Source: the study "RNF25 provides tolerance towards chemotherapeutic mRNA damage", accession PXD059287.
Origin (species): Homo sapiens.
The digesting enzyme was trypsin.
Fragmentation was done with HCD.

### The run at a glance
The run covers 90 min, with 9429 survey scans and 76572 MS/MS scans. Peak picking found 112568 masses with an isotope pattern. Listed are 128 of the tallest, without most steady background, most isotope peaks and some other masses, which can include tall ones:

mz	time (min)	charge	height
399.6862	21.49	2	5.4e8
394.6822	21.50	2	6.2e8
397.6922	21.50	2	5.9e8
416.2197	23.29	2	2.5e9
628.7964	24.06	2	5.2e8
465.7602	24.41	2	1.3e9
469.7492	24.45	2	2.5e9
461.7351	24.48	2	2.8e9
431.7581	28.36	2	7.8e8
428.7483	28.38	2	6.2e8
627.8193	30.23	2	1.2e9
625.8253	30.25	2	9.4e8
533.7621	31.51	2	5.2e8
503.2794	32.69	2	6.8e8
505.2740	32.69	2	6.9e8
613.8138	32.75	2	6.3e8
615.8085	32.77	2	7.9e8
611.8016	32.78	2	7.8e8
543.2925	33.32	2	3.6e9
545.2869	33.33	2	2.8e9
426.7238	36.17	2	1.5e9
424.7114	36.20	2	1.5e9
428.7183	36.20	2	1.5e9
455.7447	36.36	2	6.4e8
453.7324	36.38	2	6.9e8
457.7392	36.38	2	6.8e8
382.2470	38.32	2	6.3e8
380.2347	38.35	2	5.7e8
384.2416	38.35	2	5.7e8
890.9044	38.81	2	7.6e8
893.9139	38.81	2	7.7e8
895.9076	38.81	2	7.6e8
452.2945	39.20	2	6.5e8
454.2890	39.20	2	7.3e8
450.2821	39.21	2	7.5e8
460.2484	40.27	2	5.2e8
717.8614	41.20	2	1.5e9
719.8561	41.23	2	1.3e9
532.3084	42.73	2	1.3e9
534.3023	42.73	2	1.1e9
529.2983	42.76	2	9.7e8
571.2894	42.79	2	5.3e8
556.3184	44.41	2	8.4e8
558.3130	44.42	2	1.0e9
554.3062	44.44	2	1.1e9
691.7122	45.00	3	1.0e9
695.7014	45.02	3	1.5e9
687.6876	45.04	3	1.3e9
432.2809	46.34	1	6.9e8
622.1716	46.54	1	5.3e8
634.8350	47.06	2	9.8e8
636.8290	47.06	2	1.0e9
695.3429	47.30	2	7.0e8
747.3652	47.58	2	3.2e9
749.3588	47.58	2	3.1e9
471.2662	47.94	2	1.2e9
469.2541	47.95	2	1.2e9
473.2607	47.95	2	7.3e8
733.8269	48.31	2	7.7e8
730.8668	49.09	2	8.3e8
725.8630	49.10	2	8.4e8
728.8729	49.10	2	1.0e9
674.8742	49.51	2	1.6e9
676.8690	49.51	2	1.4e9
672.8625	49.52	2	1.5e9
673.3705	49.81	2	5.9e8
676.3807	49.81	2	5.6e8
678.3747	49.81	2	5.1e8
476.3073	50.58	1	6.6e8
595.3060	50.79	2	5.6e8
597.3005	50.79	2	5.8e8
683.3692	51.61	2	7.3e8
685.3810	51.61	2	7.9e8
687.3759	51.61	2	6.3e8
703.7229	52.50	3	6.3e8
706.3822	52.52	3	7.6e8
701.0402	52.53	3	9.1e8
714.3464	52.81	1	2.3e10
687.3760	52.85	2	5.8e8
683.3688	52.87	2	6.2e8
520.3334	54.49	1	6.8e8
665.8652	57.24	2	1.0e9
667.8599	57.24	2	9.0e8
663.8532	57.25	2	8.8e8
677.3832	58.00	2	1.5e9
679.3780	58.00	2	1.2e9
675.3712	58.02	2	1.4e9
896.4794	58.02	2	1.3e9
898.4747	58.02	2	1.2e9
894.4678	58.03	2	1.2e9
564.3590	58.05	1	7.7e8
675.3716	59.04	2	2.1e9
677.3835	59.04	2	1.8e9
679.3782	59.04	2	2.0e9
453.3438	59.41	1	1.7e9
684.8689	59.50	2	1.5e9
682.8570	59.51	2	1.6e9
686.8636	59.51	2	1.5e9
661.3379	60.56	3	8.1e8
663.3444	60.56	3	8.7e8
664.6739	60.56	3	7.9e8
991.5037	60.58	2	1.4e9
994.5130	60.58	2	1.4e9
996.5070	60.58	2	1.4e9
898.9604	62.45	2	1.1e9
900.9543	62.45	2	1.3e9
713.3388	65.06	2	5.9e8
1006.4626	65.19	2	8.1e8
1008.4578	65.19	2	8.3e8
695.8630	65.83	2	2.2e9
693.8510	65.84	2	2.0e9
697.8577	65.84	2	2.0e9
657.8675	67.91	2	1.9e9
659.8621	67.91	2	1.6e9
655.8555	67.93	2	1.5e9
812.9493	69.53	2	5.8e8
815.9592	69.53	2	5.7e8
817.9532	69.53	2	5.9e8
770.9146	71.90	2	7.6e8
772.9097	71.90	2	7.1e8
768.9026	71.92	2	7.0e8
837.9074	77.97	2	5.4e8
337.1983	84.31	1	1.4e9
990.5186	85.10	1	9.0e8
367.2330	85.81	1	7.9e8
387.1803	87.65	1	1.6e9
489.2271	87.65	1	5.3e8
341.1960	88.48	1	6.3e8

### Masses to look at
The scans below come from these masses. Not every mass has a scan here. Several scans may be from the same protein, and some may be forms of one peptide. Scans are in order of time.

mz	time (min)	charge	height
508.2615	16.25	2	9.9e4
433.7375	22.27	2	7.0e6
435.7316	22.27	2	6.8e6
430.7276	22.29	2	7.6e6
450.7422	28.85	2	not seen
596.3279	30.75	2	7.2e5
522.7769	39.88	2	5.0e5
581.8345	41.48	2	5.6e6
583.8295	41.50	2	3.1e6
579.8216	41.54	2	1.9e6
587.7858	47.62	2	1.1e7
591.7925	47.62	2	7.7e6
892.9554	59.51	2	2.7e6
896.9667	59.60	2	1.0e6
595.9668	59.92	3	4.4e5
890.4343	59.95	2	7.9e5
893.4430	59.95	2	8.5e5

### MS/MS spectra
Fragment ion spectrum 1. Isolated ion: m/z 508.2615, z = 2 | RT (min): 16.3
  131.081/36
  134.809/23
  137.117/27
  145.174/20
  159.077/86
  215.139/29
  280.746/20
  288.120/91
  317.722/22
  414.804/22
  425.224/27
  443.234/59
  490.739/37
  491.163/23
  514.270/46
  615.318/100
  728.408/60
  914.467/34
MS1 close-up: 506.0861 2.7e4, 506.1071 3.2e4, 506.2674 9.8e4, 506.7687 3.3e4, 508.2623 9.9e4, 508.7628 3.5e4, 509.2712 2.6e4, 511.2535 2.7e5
Ranking:
1) TGEITASSNK(+8) | confident, 99%
Source protein: Nuclear protein localization protein 4 homolog (NPLOC4, Q8TAT6)
Peak annotations:
y4 443.234
y5 514.270
y6 615.318
y7 728.408
y9 914.467
b2 159.077
b3 288.120
y1-H2O 137.117
y4-H2O 425.224
a2 131.081
internal-IT 215.139

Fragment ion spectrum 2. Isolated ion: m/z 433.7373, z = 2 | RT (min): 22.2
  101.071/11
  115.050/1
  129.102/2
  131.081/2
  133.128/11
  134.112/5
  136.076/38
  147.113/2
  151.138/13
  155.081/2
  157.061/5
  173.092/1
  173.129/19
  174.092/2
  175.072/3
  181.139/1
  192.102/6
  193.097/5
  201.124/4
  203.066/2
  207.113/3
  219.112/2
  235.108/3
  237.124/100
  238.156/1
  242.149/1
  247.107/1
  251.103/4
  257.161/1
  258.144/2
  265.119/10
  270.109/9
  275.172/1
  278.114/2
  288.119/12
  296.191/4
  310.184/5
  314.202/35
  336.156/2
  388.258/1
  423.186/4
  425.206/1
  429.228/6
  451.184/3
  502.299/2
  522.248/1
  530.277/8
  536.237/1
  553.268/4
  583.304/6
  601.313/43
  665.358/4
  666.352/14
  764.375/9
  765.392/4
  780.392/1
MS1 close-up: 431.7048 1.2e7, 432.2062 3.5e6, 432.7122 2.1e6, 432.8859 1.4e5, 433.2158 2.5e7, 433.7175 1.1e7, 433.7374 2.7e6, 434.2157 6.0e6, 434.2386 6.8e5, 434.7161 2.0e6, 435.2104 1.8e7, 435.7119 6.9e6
Ranking:
1) TVLQDER(+6) | likely, 70%
2) another sequence or form | unlikely, 30%
Source protein: Nucleoporin NUP188 (NUP188, Q5SRE5) (or a close relative), if the peptide is right
Peak annotations:
y1 181.139
y2 310.184
y3 425.206
y4 553.268
y5 666.352
b2 201.124
y4-NH3 536.237
a2 173.129
imm. Q 101.071

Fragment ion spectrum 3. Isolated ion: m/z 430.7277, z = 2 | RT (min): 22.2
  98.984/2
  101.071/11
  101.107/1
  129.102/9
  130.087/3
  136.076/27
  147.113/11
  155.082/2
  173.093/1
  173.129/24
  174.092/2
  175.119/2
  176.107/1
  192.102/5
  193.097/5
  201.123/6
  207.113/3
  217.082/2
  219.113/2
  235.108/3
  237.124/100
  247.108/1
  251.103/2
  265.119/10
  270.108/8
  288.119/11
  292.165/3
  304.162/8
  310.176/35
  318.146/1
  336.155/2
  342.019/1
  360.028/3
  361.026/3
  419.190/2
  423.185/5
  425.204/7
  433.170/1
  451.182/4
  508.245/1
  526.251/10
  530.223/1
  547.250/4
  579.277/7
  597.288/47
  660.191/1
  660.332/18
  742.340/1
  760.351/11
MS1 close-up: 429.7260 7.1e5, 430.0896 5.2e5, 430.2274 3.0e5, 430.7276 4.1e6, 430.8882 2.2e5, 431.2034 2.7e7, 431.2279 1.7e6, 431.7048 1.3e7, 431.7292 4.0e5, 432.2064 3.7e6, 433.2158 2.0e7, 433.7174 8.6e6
Ranking:
1) TVLQDER | confident, 98%
Source protein: Nucleoporin NUP188 (NUP188, Q5SRE5) (or a close relative)
Peak annotations:
y1 175.119
y2 304.162
y3 419.190
y4 547.250
y5 660.332
b2 201.123
y4-NH3 530.223
a2 173.129
imm. Q 101.071
Likely also present: TYATDYK (2+), giving y1 147.113, b2 265.119, y2 310.176, b3 336.155, y3 425.204, y4 526.251, y5 597.288, y6 760.351

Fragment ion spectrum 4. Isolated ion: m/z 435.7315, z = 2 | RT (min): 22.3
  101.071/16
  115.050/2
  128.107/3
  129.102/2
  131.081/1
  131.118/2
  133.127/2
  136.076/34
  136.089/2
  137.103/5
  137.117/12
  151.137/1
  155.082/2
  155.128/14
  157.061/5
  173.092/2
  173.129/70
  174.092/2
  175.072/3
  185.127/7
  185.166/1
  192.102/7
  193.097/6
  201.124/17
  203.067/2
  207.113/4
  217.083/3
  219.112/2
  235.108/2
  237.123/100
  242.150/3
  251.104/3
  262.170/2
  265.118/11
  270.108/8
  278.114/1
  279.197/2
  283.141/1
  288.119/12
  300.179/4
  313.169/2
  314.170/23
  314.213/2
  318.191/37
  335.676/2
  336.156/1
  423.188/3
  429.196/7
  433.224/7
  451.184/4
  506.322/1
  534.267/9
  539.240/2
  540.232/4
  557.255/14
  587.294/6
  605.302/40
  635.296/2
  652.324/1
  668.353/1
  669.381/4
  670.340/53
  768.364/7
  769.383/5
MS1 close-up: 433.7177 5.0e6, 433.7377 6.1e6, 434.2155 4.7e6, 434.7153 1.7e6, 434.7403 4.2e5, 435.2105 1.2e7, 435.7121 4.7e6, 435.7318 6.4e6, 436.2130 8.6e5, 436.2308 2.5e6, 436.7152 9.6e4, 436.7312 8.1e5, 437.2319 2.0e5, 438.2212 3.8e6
Compared with scan 3, the neutral mass is about 10.01 Da heavier. Shared peaks include that scan's b2. Moved by the same mass: that scan's y1 to 185.127, y2 to 314.170, y3 to 429.196, y4 to 557.255, y5 to 670.340.
Ranking:
1) TVLQDER(+10) | confident, 99%
Source protein: Nucleoporin NUP188 (NUP188, Q5SRE5) (or a close relative)
Peak annotations:
y1 185.127
y2 314.170
y3 429.196
y4 557.255
y5 670.340
y5^2 335.676
b2 201.124
y4-H2O 539.240
y4-NH3 540.232
y5-H2O 652.324
a2 173.129
imm. Q 101.071

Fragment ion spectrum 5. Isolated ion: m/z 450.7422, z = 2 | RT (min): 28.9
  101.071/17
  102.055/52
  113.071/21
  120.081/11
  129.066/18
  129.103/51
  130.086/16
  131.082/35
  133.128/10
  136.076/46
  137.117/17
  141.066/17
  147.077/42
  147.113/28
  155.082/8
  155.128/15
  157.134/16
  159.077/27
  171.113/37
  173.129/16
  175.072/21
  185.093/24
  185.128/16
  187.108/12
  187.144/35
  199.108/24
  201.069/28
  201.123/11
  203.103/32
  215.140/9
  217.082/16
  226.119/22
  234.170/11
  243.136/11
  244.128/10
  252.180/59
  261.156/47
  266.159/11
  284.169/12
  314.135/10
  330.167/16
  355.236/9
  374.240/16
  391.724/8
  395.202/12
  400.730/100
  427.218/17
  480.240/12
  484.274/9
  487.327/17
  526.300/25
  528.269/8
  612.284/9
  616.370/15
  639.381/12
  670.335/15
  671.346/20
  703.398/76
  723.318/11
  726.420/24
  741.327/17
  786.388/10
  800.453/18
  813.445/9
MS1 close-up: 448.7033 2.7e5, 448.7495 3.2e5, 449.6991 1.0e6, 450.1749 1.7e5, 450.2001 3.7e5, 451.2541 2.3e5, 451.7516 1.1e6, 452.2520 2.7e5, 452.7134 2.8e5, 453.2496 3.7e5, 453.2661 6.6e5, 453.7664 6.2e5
Ranking:
1) SSSLIEHK | probable, 90%
Source protein: Zinc finger protein 728 (ZNF728, P0DKX0)
Peak annotations:
y1 147.113
y2 284.169
y4 526.300
y5 639.381
y6 726.420
y7 813.445
b2 175.072
y1-H2O 129.103
y1-NH3 130.086
y3-H2O 395.202
a2 147.077
imm. E 102.055

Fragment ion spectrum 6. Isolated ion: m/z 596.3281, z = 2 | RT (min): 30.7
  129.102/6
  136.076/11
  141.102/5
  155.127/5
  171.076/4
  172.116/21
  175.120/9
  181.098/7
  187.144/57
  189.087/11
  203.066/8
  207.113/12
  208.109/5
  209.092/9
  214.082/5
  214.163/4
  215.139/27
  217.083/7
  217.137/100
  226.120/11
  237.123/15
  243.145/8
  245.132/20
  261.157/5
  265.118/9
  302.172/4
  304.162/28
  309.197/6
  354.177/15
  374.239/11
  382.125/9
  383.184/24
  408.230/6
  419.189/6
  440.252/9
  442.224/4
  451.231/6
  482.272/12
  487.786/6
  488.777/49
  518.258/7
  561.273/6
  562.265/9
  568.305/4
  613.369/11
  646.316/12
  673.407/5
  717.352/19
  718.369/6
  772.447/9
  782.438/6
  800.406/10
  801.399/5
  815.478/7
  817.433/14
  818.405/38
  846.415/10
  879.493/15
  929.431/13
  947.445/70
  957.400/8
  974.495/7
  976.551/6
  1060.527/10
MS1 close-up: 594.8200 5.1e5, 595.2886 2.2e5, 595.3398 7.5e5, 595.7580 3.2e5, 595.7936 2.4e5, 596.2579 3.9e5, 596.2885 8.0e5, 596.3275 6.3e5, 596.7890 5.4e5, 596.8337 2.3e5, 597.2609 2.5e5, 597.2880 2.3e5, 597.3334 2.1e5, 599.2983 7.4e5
Ranking:
1) QPPQQPAAK(gg)I | probable, 90%
Source protein: Coiled-coil domain-containing protein 86 (CCDC86, Q9H6F5)
Peak annotations:
y2 374.239
y5 613.369
b2 226.120
b4 451.231
b8 818.405
b2-H2O 208.109
b2-NH3 209.092
b5-H2O 561.273
b5-NH3 562.265
b8-H2O 800.406
b8-NH3 801.399
Likely also present: MIETAQVDER (2+), giving y1 175.120, b2 245.132, y2 304.162, y3 419.189, y4 518.258, y5 646.316, y6 717.352, y8 947.445, y9 1060.527

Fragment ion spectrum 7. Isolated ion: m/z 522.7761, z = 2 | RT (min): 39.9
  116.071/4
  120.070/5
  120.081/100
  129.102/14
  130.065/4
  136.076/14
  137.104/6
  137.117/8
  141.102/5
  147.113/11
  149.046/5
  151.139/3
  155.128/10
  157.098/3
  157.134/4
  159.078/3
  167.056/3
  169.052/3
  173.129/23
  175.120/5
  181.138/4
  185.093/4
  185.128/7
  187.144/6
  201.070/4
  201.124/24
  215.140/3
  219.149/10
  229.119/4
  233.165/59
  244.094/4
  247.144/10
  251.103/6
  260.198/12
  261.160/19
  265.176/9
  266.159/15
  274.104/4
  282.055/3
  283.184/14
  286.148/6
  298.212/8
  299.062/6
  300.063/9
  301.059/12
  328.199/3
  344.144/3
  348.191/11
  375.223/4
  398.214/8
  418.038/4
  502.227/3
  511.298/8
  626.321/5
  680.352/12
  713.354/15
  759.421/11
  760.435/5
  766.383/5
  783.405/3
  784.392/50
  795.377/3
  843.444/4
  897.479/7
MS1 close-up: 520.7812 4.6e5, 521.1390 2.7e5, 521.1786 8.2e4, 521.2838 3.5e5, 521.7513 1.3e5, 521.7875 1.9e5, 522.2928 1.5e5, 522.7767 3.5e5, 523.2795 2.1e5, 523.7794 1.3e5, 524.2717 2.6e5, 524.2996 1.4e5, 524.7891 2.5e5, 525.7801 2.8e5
Ranking:
1) FLASDLDQK(+8) | confident, 99%
Source protein: Small subunit processome component 20 homolog (UTP20, O75691)
Peak annotations:
y1 155.128
y2 283.184
y3 398.214
y4 511.298
y5 626.321
y6 713.354
y7 784.392
y8 897.479
b2 261.160
y1-H2O 137.117
y2-H2O 265.176
y2-NH3 266.159
y4-H2O^2 247.144
y7-H2O 766.383
a2 233.165
internal-LA-CO 157.134
internal-AS 159.078
internal-LA 185.128
internal-DL-CO 201.124
internal-DL 229.119
internal-DQ 244.094
internal-ASD 274.104
internal-DLD 344.144
imm. F 120.081

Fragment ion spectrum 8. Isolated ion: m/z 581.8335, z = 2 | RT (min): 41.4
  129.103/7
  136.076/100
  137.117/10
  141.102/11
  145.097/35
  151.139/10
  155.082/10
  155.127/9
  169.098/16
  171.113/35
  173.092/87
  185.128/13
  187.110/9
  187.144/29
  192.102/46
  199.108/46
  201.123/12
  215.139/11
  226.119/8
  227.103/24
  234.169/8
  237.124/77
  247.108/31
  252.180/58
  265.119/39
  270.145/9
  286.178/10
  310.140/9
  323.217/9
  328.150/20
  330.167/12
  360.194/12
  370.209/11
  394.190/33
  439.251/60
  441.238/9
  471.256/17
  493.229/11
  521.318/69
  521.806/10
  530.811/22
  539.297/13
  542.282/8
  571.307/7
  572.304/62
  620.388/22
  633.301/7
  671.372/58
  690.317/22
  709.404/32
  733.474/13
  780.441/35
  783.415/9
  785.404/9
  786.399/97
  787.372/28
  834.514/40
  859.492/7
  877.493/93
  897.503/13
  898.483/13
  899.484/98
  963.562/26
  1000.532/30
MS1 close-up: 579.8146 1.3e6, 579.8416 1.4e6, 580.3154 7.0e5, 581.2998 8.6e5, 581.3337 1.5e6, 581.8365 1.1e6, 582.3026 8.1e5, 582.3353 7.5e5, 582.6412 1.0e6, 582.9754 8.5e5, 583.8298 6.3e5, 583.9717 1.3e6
Ranking:
1) TALPAGLSATEK(+4) | confident, 99%
Source protein: Coiled-coil domain-containing protein 93 (CCDC93, Q567U6)
Peak annotations:
y1 151.139
y5 539.297
y7 709.404
y8 780.441
y9 877.493
y9^2 439.251
b2 173.092
b3 286.178
b2-H2O 155.082
a2 145.097
internal-PAG 226.119

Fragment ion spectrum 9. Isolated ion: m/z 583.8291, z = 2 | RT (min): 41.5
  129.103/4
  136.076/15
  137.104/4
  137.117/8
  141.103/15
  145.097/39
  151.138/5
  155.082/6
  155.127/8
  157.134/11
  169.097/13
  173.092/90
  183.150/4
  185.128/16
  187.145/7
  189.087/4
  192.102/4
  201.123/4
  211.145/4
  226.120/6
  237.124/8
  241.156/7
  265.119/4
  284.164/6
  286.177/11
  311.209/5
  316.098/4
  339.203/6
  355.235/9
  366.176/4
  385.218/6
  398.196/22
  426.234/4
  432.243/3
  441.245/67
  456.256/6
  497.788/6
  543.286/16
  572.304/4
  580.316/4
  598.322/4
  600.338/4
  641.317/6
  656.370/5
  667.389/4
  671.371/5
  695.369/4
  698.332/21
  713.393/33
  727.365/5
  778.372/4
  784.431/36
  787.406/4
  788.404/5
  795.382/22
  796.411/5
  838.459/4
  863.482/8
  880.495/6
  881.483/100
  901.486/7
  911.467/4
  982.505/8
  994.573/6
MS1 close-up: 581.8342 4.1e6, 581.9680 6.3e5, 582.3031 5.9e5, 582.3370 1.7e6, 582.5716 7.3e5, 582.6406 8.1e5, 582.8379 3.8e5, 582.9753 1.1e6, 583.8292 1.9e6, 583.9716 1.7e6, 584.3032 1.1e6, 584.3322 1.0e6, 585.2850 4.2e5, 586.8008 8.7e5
Compared with scan 8, the neutral mass is about 3.99 Da heavier. The peaks in common include scan 8's b2 and b3. Moved by the same mass: that scan's y1 to 155.127, y5 to 543.286, y7 to 713.393, y8 to 784.431, y9 to 881.483.
Ranking:
1) TALPAGLSATEK(+8) | confident, 99%
Source protein: Coiled-coil domain-containing protein 93 (CCDC93, Q567U6)
Peak annotations:
y1 155.127
y3 385.218
y4 456.256
y5 543.286
y6 656.370
y7 713.393
y8 784.431
y9 881.483
y9^2 441.245
y10 994.573
y10^2 497.788
b2 173.092
b3 286.177
y1-H2O 137.117
y9-H2O^2 432.243
b2-H2O 155.082
a2 145.097
internal-PA-CO 141.103
internal-AL-CO 157.134
internal-PA 169.097
internal-LP-CO 183.150
internal-AL 185.128
internal-LS 201.123
internal-LP 211.145
internal-PAG 226.120
internal-LPAG 339.203
internal-PAGLS 426.234

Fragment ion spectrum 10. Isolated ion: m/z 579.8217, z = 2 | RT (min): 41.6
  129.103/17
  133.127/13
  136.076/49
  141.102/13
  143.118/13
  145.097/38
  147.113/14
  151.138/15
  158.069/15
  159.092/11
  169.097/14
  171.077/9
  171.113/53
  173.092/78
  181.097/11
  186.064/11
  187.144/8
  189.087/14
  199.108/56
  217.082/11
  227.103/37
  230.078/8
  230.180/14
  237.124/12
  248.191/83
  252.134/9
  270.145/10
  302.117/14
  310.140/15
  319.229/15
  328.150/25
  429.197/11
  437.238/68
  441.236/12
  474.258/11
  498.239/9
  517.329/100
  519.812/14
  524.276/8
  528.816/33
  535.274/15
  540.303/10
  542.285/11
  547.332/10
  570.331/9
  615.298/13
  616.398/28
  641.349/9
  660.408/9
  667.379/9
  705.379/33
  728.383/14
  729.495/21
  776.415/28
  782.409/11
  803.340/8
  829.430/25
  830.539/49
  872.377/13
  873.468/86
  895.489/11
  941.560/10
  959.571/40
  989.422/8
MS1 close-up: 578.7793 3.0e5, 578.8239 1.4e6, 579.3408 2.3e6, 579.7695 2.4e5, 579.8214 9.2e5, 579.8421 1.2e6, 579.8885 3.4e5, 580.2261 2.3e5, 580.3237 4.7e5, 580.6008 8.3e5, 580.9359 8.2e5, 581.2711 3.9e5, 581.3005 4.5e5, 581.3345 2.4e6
Against scan 8, the neutral mass is about 4.02 Da lighter. Recurring here: scan 8's b2. Moved by the same mass: that scan's y1 to 147.113, y5 to 535.274, y7 to 705.379, y8 to 776.415, y9 to 873.468.
Ranking:
1) TALPAGLSATEK | confident, 99%
Source protein: Coiled-coil domain-containing protein 93 (CCDC93, Q567U6)
Peak annotations:
y1 147.113
y5 535.274
y7 705.379
y8 776.415
y9 873.468
y9^2 437.238
b2 173.092
y1-H2O 129.103
a2 145.097

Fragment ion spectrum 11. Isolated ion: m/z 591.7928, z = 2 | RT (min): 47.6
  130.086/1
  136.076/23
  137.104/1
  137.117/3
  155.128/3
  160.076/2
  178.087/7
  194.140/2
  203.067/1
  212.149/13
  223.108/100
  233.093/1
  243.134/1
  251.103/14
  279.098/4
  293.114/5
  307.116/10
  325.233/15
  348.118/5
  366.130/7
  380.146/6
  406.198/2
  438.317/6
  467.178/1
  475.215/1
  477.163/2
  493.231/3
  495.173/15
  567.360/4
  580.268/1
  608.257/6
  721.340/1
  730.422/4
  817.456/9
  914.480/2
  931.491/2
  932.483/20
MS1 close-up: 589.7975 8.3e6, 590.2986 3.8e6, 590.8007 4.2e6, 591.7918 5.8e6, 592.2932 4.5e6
Ranking:
1) SYDSYEILGK(+8) | confident, 99%
Source protein: Small subunit processome component 20 homolog (UTP20, O75691)
Peak annotations:
y1 155.128
y2 212.149
y3 325.233
y4 438.317
y5 567.360
y6 730.422
y7 817.456
y8 932.483
b2 251.103
b3 366.130
y1-H2O 137.117
y2-H2O 194.140
y8-H2O 914.480
b2-H2O 233.093
b3-H2O 348.118
a2 223.108
internal-DS 203.067
internal-EI 243.134
internal-YD 279.098
internal-YE 293.114
internal-SYE 380.146
internal-YEI 406.198
internal-SYEI 493.231
internal-DSYE 495.173
imm. Y 136.076

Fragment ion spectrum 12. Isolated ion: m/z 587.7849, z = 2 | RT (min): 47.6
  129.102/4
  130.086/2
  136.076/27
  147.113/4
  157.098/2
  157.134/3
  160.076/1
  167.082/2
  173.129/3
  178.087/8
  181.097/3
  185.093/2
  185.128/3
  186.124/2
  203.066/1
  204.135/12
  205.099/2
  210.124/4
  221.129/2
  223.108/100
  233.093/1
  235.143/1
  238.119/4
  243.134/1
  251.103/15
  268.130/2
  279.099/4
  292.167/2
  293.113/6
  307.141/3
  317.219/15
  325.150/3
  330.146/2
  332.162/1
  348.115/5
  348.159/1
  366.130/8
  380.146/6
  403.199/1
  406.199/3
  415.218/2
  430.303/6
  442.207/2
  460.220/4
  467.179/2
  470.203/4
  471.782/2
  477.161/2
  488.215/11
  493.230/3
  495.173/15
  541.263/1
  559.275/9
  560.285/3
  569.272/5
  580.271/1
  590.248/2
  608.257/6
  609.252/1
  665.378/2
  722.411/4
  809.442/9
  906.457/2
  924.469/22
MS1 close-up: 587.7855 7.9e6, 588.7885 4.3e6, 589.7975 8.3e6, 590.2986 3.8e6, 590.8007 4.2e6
Against scan 11, the neutral mass is about 8.02 Da lighter. The peaks in common include that scan's b2 and b3. Moved by the same mass: scan 11's y1 to 147.113, y2 to 204.135, y3 to 317.219, y4 to 430.303, y6 to 722.411.
Ranking:
1) SYDSYEILGK | confident, 99%
Source protein: Small subunit processome component 20 homolog (UTP20, O75691)
Peak annotations:
y1 147.113
y2 204.135
y3 317.219
y4 430.303
y6 722.411
y7 809.442
y8 924.469
b2 251.103
b3 366.130
y1-H2O 129.102
y1-NH3 130.086
y2-H2O 186.124
y8-H2O 906.457
b2-H2O 233.093
a2 223.108
internal-DS 203.066
internal-EI 243.134
internal-YD 279.099
internal-YE 293.113
internal-SYE 380.146
internal-YEI 406.199
internal-SYEI 493.230
internal-DSYE 495.173
imm. Y 136.076

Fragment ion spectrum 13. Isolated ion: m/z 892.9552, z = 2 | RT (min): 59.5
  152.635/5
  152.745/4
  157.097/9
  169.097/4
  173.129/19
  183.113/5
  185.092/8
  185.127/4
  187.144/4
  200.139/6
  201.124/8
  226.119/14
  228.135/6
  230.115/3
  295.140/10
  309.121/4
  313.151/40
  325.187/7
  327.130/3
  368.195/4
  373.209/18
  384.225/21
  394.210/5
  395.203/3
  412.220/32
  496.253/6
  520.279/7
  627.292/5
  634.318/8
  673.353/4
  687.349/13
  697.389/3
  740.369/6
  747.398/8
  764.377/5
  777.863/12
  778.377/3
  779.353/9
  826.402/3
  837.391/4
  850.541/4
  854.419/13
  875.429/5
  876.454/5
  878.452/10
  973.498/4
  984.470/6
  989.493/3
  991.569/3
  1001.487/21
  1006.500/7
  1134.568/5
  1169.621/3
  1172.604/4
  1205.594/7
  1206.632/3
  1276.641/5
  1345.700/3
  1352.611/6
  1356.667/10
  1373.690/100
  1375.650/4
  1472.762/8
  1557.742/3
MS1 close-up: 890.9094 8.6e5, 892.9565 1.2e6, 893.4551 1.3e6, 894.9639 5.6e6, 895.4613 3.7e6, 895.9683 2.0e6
Ranking:
1) SPQVPAAQQMLNFPEK | confident, 99%
Source protein: SWI/SNF complex subunit SMARCC1 (SMARCC1, Q92922)
Peak annotations:
y3 373.209
y4 520.279
y5 634.318
y6 747.398
y7 878.452
y8 1006.500
y9 1134.568
y10 1205.594
y11 1276.641
y12 1373.690
y12^2 687.349
y13 1472.762
b2 185.092
b3 313.151
b4 412.220
y12-NH3 1356.667
b3-H2O 295.140
b4-H2O 394.210
a2 157.097
a4 384.225
internal-PA 169.097
internal-QV-CO 200.139
internal-PQ 226.119
internal-QV 228.135
internal-PQV 325.187
internal-PAAQ 368.195
internal-PAAQQ 496.253
internal-PAAQQM 627.292

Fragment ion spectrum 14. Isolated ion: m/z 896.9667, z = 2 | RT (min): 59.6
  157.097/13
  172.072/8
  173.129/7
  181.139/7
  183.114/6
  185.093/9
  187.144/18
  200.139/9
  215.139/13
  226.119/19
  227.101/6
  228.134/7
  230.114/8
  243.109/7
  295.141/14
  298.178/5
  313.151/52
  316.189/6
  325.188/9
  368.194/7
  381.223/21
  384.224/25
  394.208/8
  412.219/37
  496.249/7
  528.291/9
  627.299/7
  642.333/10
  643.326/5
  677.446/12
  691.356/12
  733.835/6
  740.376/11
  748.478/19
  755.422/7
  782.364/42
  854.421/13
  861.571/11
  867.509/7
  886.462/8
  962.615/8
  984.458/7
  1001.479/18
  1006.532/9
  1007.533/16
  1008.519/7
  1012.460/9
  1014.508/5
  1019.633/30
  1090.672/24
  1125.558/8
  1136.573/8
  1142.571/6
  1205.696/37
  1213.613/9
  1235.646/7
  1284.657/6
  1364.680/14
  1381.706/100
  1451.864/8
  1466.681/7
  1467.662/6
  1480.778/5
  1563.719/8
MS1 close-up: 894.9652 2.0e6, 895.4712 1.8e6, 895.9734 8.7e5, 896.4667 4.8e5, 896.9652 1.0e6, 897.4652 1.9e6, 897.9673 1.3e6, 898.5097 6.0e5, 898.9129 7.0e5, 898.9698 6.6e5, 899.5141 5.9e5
Against scan 13, the neutral mass is about 8.02 Da heavier. The peaks in common include scan 13's b2, b3 and b4. Shifted by that mass: scan 13's y3 to 381.223, y4 to 528.291, y5 to 642.333, y6 to 755.422, y7 to 886.462.
Ranking:
1) SPQVPAAQQMLNFPEK(+8) | confident, 99%
Source protein: SWI/SNF complex subunit SMARCC1 (SMARCC1, Q92922)
Peak annotations:
y3 381.223
y4 528.291
y5 642.333
y6 755.422
y7 886.462
y8 1014.508
y9 1142.571
y10 1213.613
y11 1284.657
y12 1381.706
y12^2 691.356
y13 1480.778
b2 185.093
b3 313.151
b4 412.219
y9-NH3 1125.558
y12-NH3 1364.680
b3-H2O 295.141
b4-H2O 394.208
a2 157.097
a4 384.224
internal-QV-CO 200.139
internal-PQ 226.119
internal-PE 227.101
internal-QV 228.134
internal-PQV 325.188
internal-PAAQ 368.194
internal-PAAQQ 496.249

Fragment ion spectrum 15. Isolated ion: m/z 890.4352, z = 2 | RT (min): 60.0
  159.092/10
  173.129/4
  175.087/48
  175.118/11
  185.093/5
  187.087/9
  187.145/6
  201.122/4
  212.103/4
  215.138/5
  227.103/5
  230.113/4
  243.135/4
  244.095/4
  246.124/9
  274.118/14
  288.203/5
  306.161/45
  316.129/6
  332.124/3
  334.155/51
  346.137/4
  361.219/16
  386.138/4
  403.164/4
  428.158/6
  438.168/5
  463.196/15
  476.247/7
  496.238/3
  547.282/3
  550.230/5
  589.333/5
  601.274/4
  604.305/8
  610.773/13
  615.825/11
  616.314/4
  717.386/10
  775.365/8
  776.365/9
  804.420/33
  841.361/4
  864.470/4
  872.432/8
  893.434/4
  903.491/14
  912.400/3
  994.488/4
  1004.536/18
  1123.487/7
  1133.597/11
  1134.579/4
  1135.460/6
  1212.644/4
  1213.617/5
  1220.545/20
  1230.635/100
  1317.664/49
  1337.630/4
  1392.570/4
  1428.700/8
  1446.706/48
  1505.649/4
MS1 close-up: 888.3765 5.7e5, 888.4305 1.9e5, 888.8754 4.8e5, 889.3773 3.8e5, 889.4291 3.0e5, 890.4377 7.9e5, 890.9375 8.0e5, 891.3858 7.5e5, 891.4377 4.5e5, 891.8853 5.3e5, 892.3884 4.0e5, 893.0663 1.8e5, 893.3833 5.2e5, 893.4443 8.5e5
Ranking:
1) FWESPETVSQLDSVR | confident, 99%
Source protein: SWI/SNF complex subunit SMARCC1 (SMARCC1, Q92922)
Peak annotations:
y1 175.118
y3 361.219
y4 476.247
y5 589.333
y6 717.386
y7 804.420
y8 903.491
y9 1004.536
y11 1230.635
y11^2 615.825
y12 1317.664
y13 1446.706
b2 334.155
b3 463.196
b4 550.230
y11-NH3 1213.617
y13-H2O 1428.700
a2 306.161
internal-TV-CO 173.129
internal-SP 185.093
internal-TV 201.122
internal-PE 227.103
internal-WE 316.129
internal-WES 403.164
imm. W 159.092

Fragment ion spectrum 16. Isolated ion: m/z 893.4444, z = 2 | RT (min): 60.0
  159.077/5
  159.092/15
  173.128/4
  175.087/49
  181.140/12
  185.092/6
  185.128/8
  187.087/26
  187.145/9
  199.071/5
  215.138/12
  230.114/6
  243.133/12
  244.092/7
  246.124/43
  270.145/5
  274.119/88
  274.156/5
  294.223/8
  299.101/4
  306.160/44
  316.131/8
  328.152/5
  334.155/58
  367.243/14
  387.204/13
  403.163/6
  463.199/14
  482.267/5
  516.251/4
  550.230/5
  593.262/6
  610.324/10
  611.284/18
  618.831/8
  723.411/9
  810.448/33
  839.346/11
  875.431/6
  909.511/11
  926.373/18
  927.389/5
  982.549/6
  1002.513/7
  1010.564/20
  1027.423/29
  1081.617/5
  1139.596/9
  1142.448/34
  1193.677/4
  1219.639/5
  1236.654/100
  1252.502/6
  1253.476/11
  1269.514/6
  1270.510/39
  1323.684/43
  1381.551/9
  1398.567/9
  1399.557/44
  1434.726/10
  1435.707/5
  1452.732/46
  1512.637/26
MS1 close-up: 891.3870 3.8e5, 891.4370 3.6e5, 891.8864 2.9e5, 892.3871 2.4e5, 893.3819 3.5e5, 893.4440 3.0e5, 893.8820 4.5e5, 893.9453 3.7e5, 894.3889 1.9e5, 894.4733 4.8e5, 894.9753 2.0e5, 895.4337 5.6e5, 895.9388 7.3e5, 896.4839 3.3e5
Compared with scan 15, the neutral mass is about 6.02 Da heavier. Shared peaks include scan 15's b2, b3 and b4. Moved by the same mass: scan 15's y1 to 181.140, y3 to 367.243, y4 to 482.267, y6 to 723.411, y7 to 810.448.
Ranking:
1) FWESPETVSQLDSVR(+6) | confident, 99%
Source protein: SWI/SNF complex subunit SMARCC1 (SMARCC1, Q92922)
Peak annotations:
y1 181.140
y3 367.243
y4 482.267
y6 723.411
y7 810.448
y8 909.511
y9 1010.564
y10 1139.596
y11 1236.654
y11^2 618.831
y12 1323.684
y13 1452.732
b2 334.155
b3 463.199
b4 550.230
y11-NH3 1219.639
y11-NH3^2 610.324
y13-H2O 1434.726
y13-NH3 1435.707
a2 306.160
internal-SP 185.092
internal-WE 316.131
internal-PET 328.152
internal-WES 403.163
imm. W 159.092

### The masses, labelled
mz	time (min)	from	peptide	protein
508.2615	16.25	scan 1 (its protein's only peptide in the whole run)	TGEITASSNK(+8)	NPLOC4 (rests on one peptide)
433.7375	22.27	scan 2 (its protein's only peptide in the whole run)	TVLQDER(+6) (uncertain)	NUP188 (or a close relative), if the peptide is right (rests on one peptide)
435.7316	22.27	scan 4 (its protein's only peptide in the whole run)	TVLQDER(+10)	NUP188 (or a close relative) (rests on one peptide)
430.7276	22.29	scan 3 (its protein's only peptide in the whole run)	TVLQDER	NUP188 (or a close relative) (rests on one peptide)
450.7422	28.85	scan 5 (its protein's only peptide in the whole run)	SSSLIEHK	ZNF728 (rests on one peptide)
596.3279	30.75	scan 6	QPPQQPAAK(gg)I	CCDC86
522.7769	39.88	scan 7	FLASDLDQK(+8)	UTP20
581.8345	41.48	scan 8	TALPAGLSATEK(+4)	CCDC93
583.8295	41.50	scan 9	TALPAGLSATEK(+8)	CCDC93
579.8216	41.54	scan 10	TALPAGLSATEK	CCDC93
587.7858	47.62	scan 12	SYDSYEILGK	UTP20
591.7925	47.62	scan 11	SYDSYEILGK(+8)	UTP20
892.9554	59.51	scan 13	SPQVPAAQQMLNFPEK	SMARCC1
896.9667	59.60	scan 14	SPQVPAAQQMLNFPEK(+8)	SMARCC1
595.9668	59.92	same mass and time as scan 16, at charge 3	FWESPETVSQLDSVR(+6)	SMARCC1
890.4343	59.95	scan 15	FWESPETVSQLDSVR	SMARCC1
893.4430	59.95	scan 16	FWESPETVSQLDSVR(+6)	SMARCC1

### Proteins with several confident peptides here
- Scans 7, 11 and 12: 2 peptides of Small subunit processome component 20 homolog (UTP20, O75691). These scans cover residues 1961-1970 and 2520-2528 of its 2785 residues.
- Scans 13, 14, 15 and 16: 2 peptides of SWI/SNF complex subunit SMARCC1 (SMARCC1, Q92922). These scans cover residues 42-56 and 573-588 of its 1105 residues.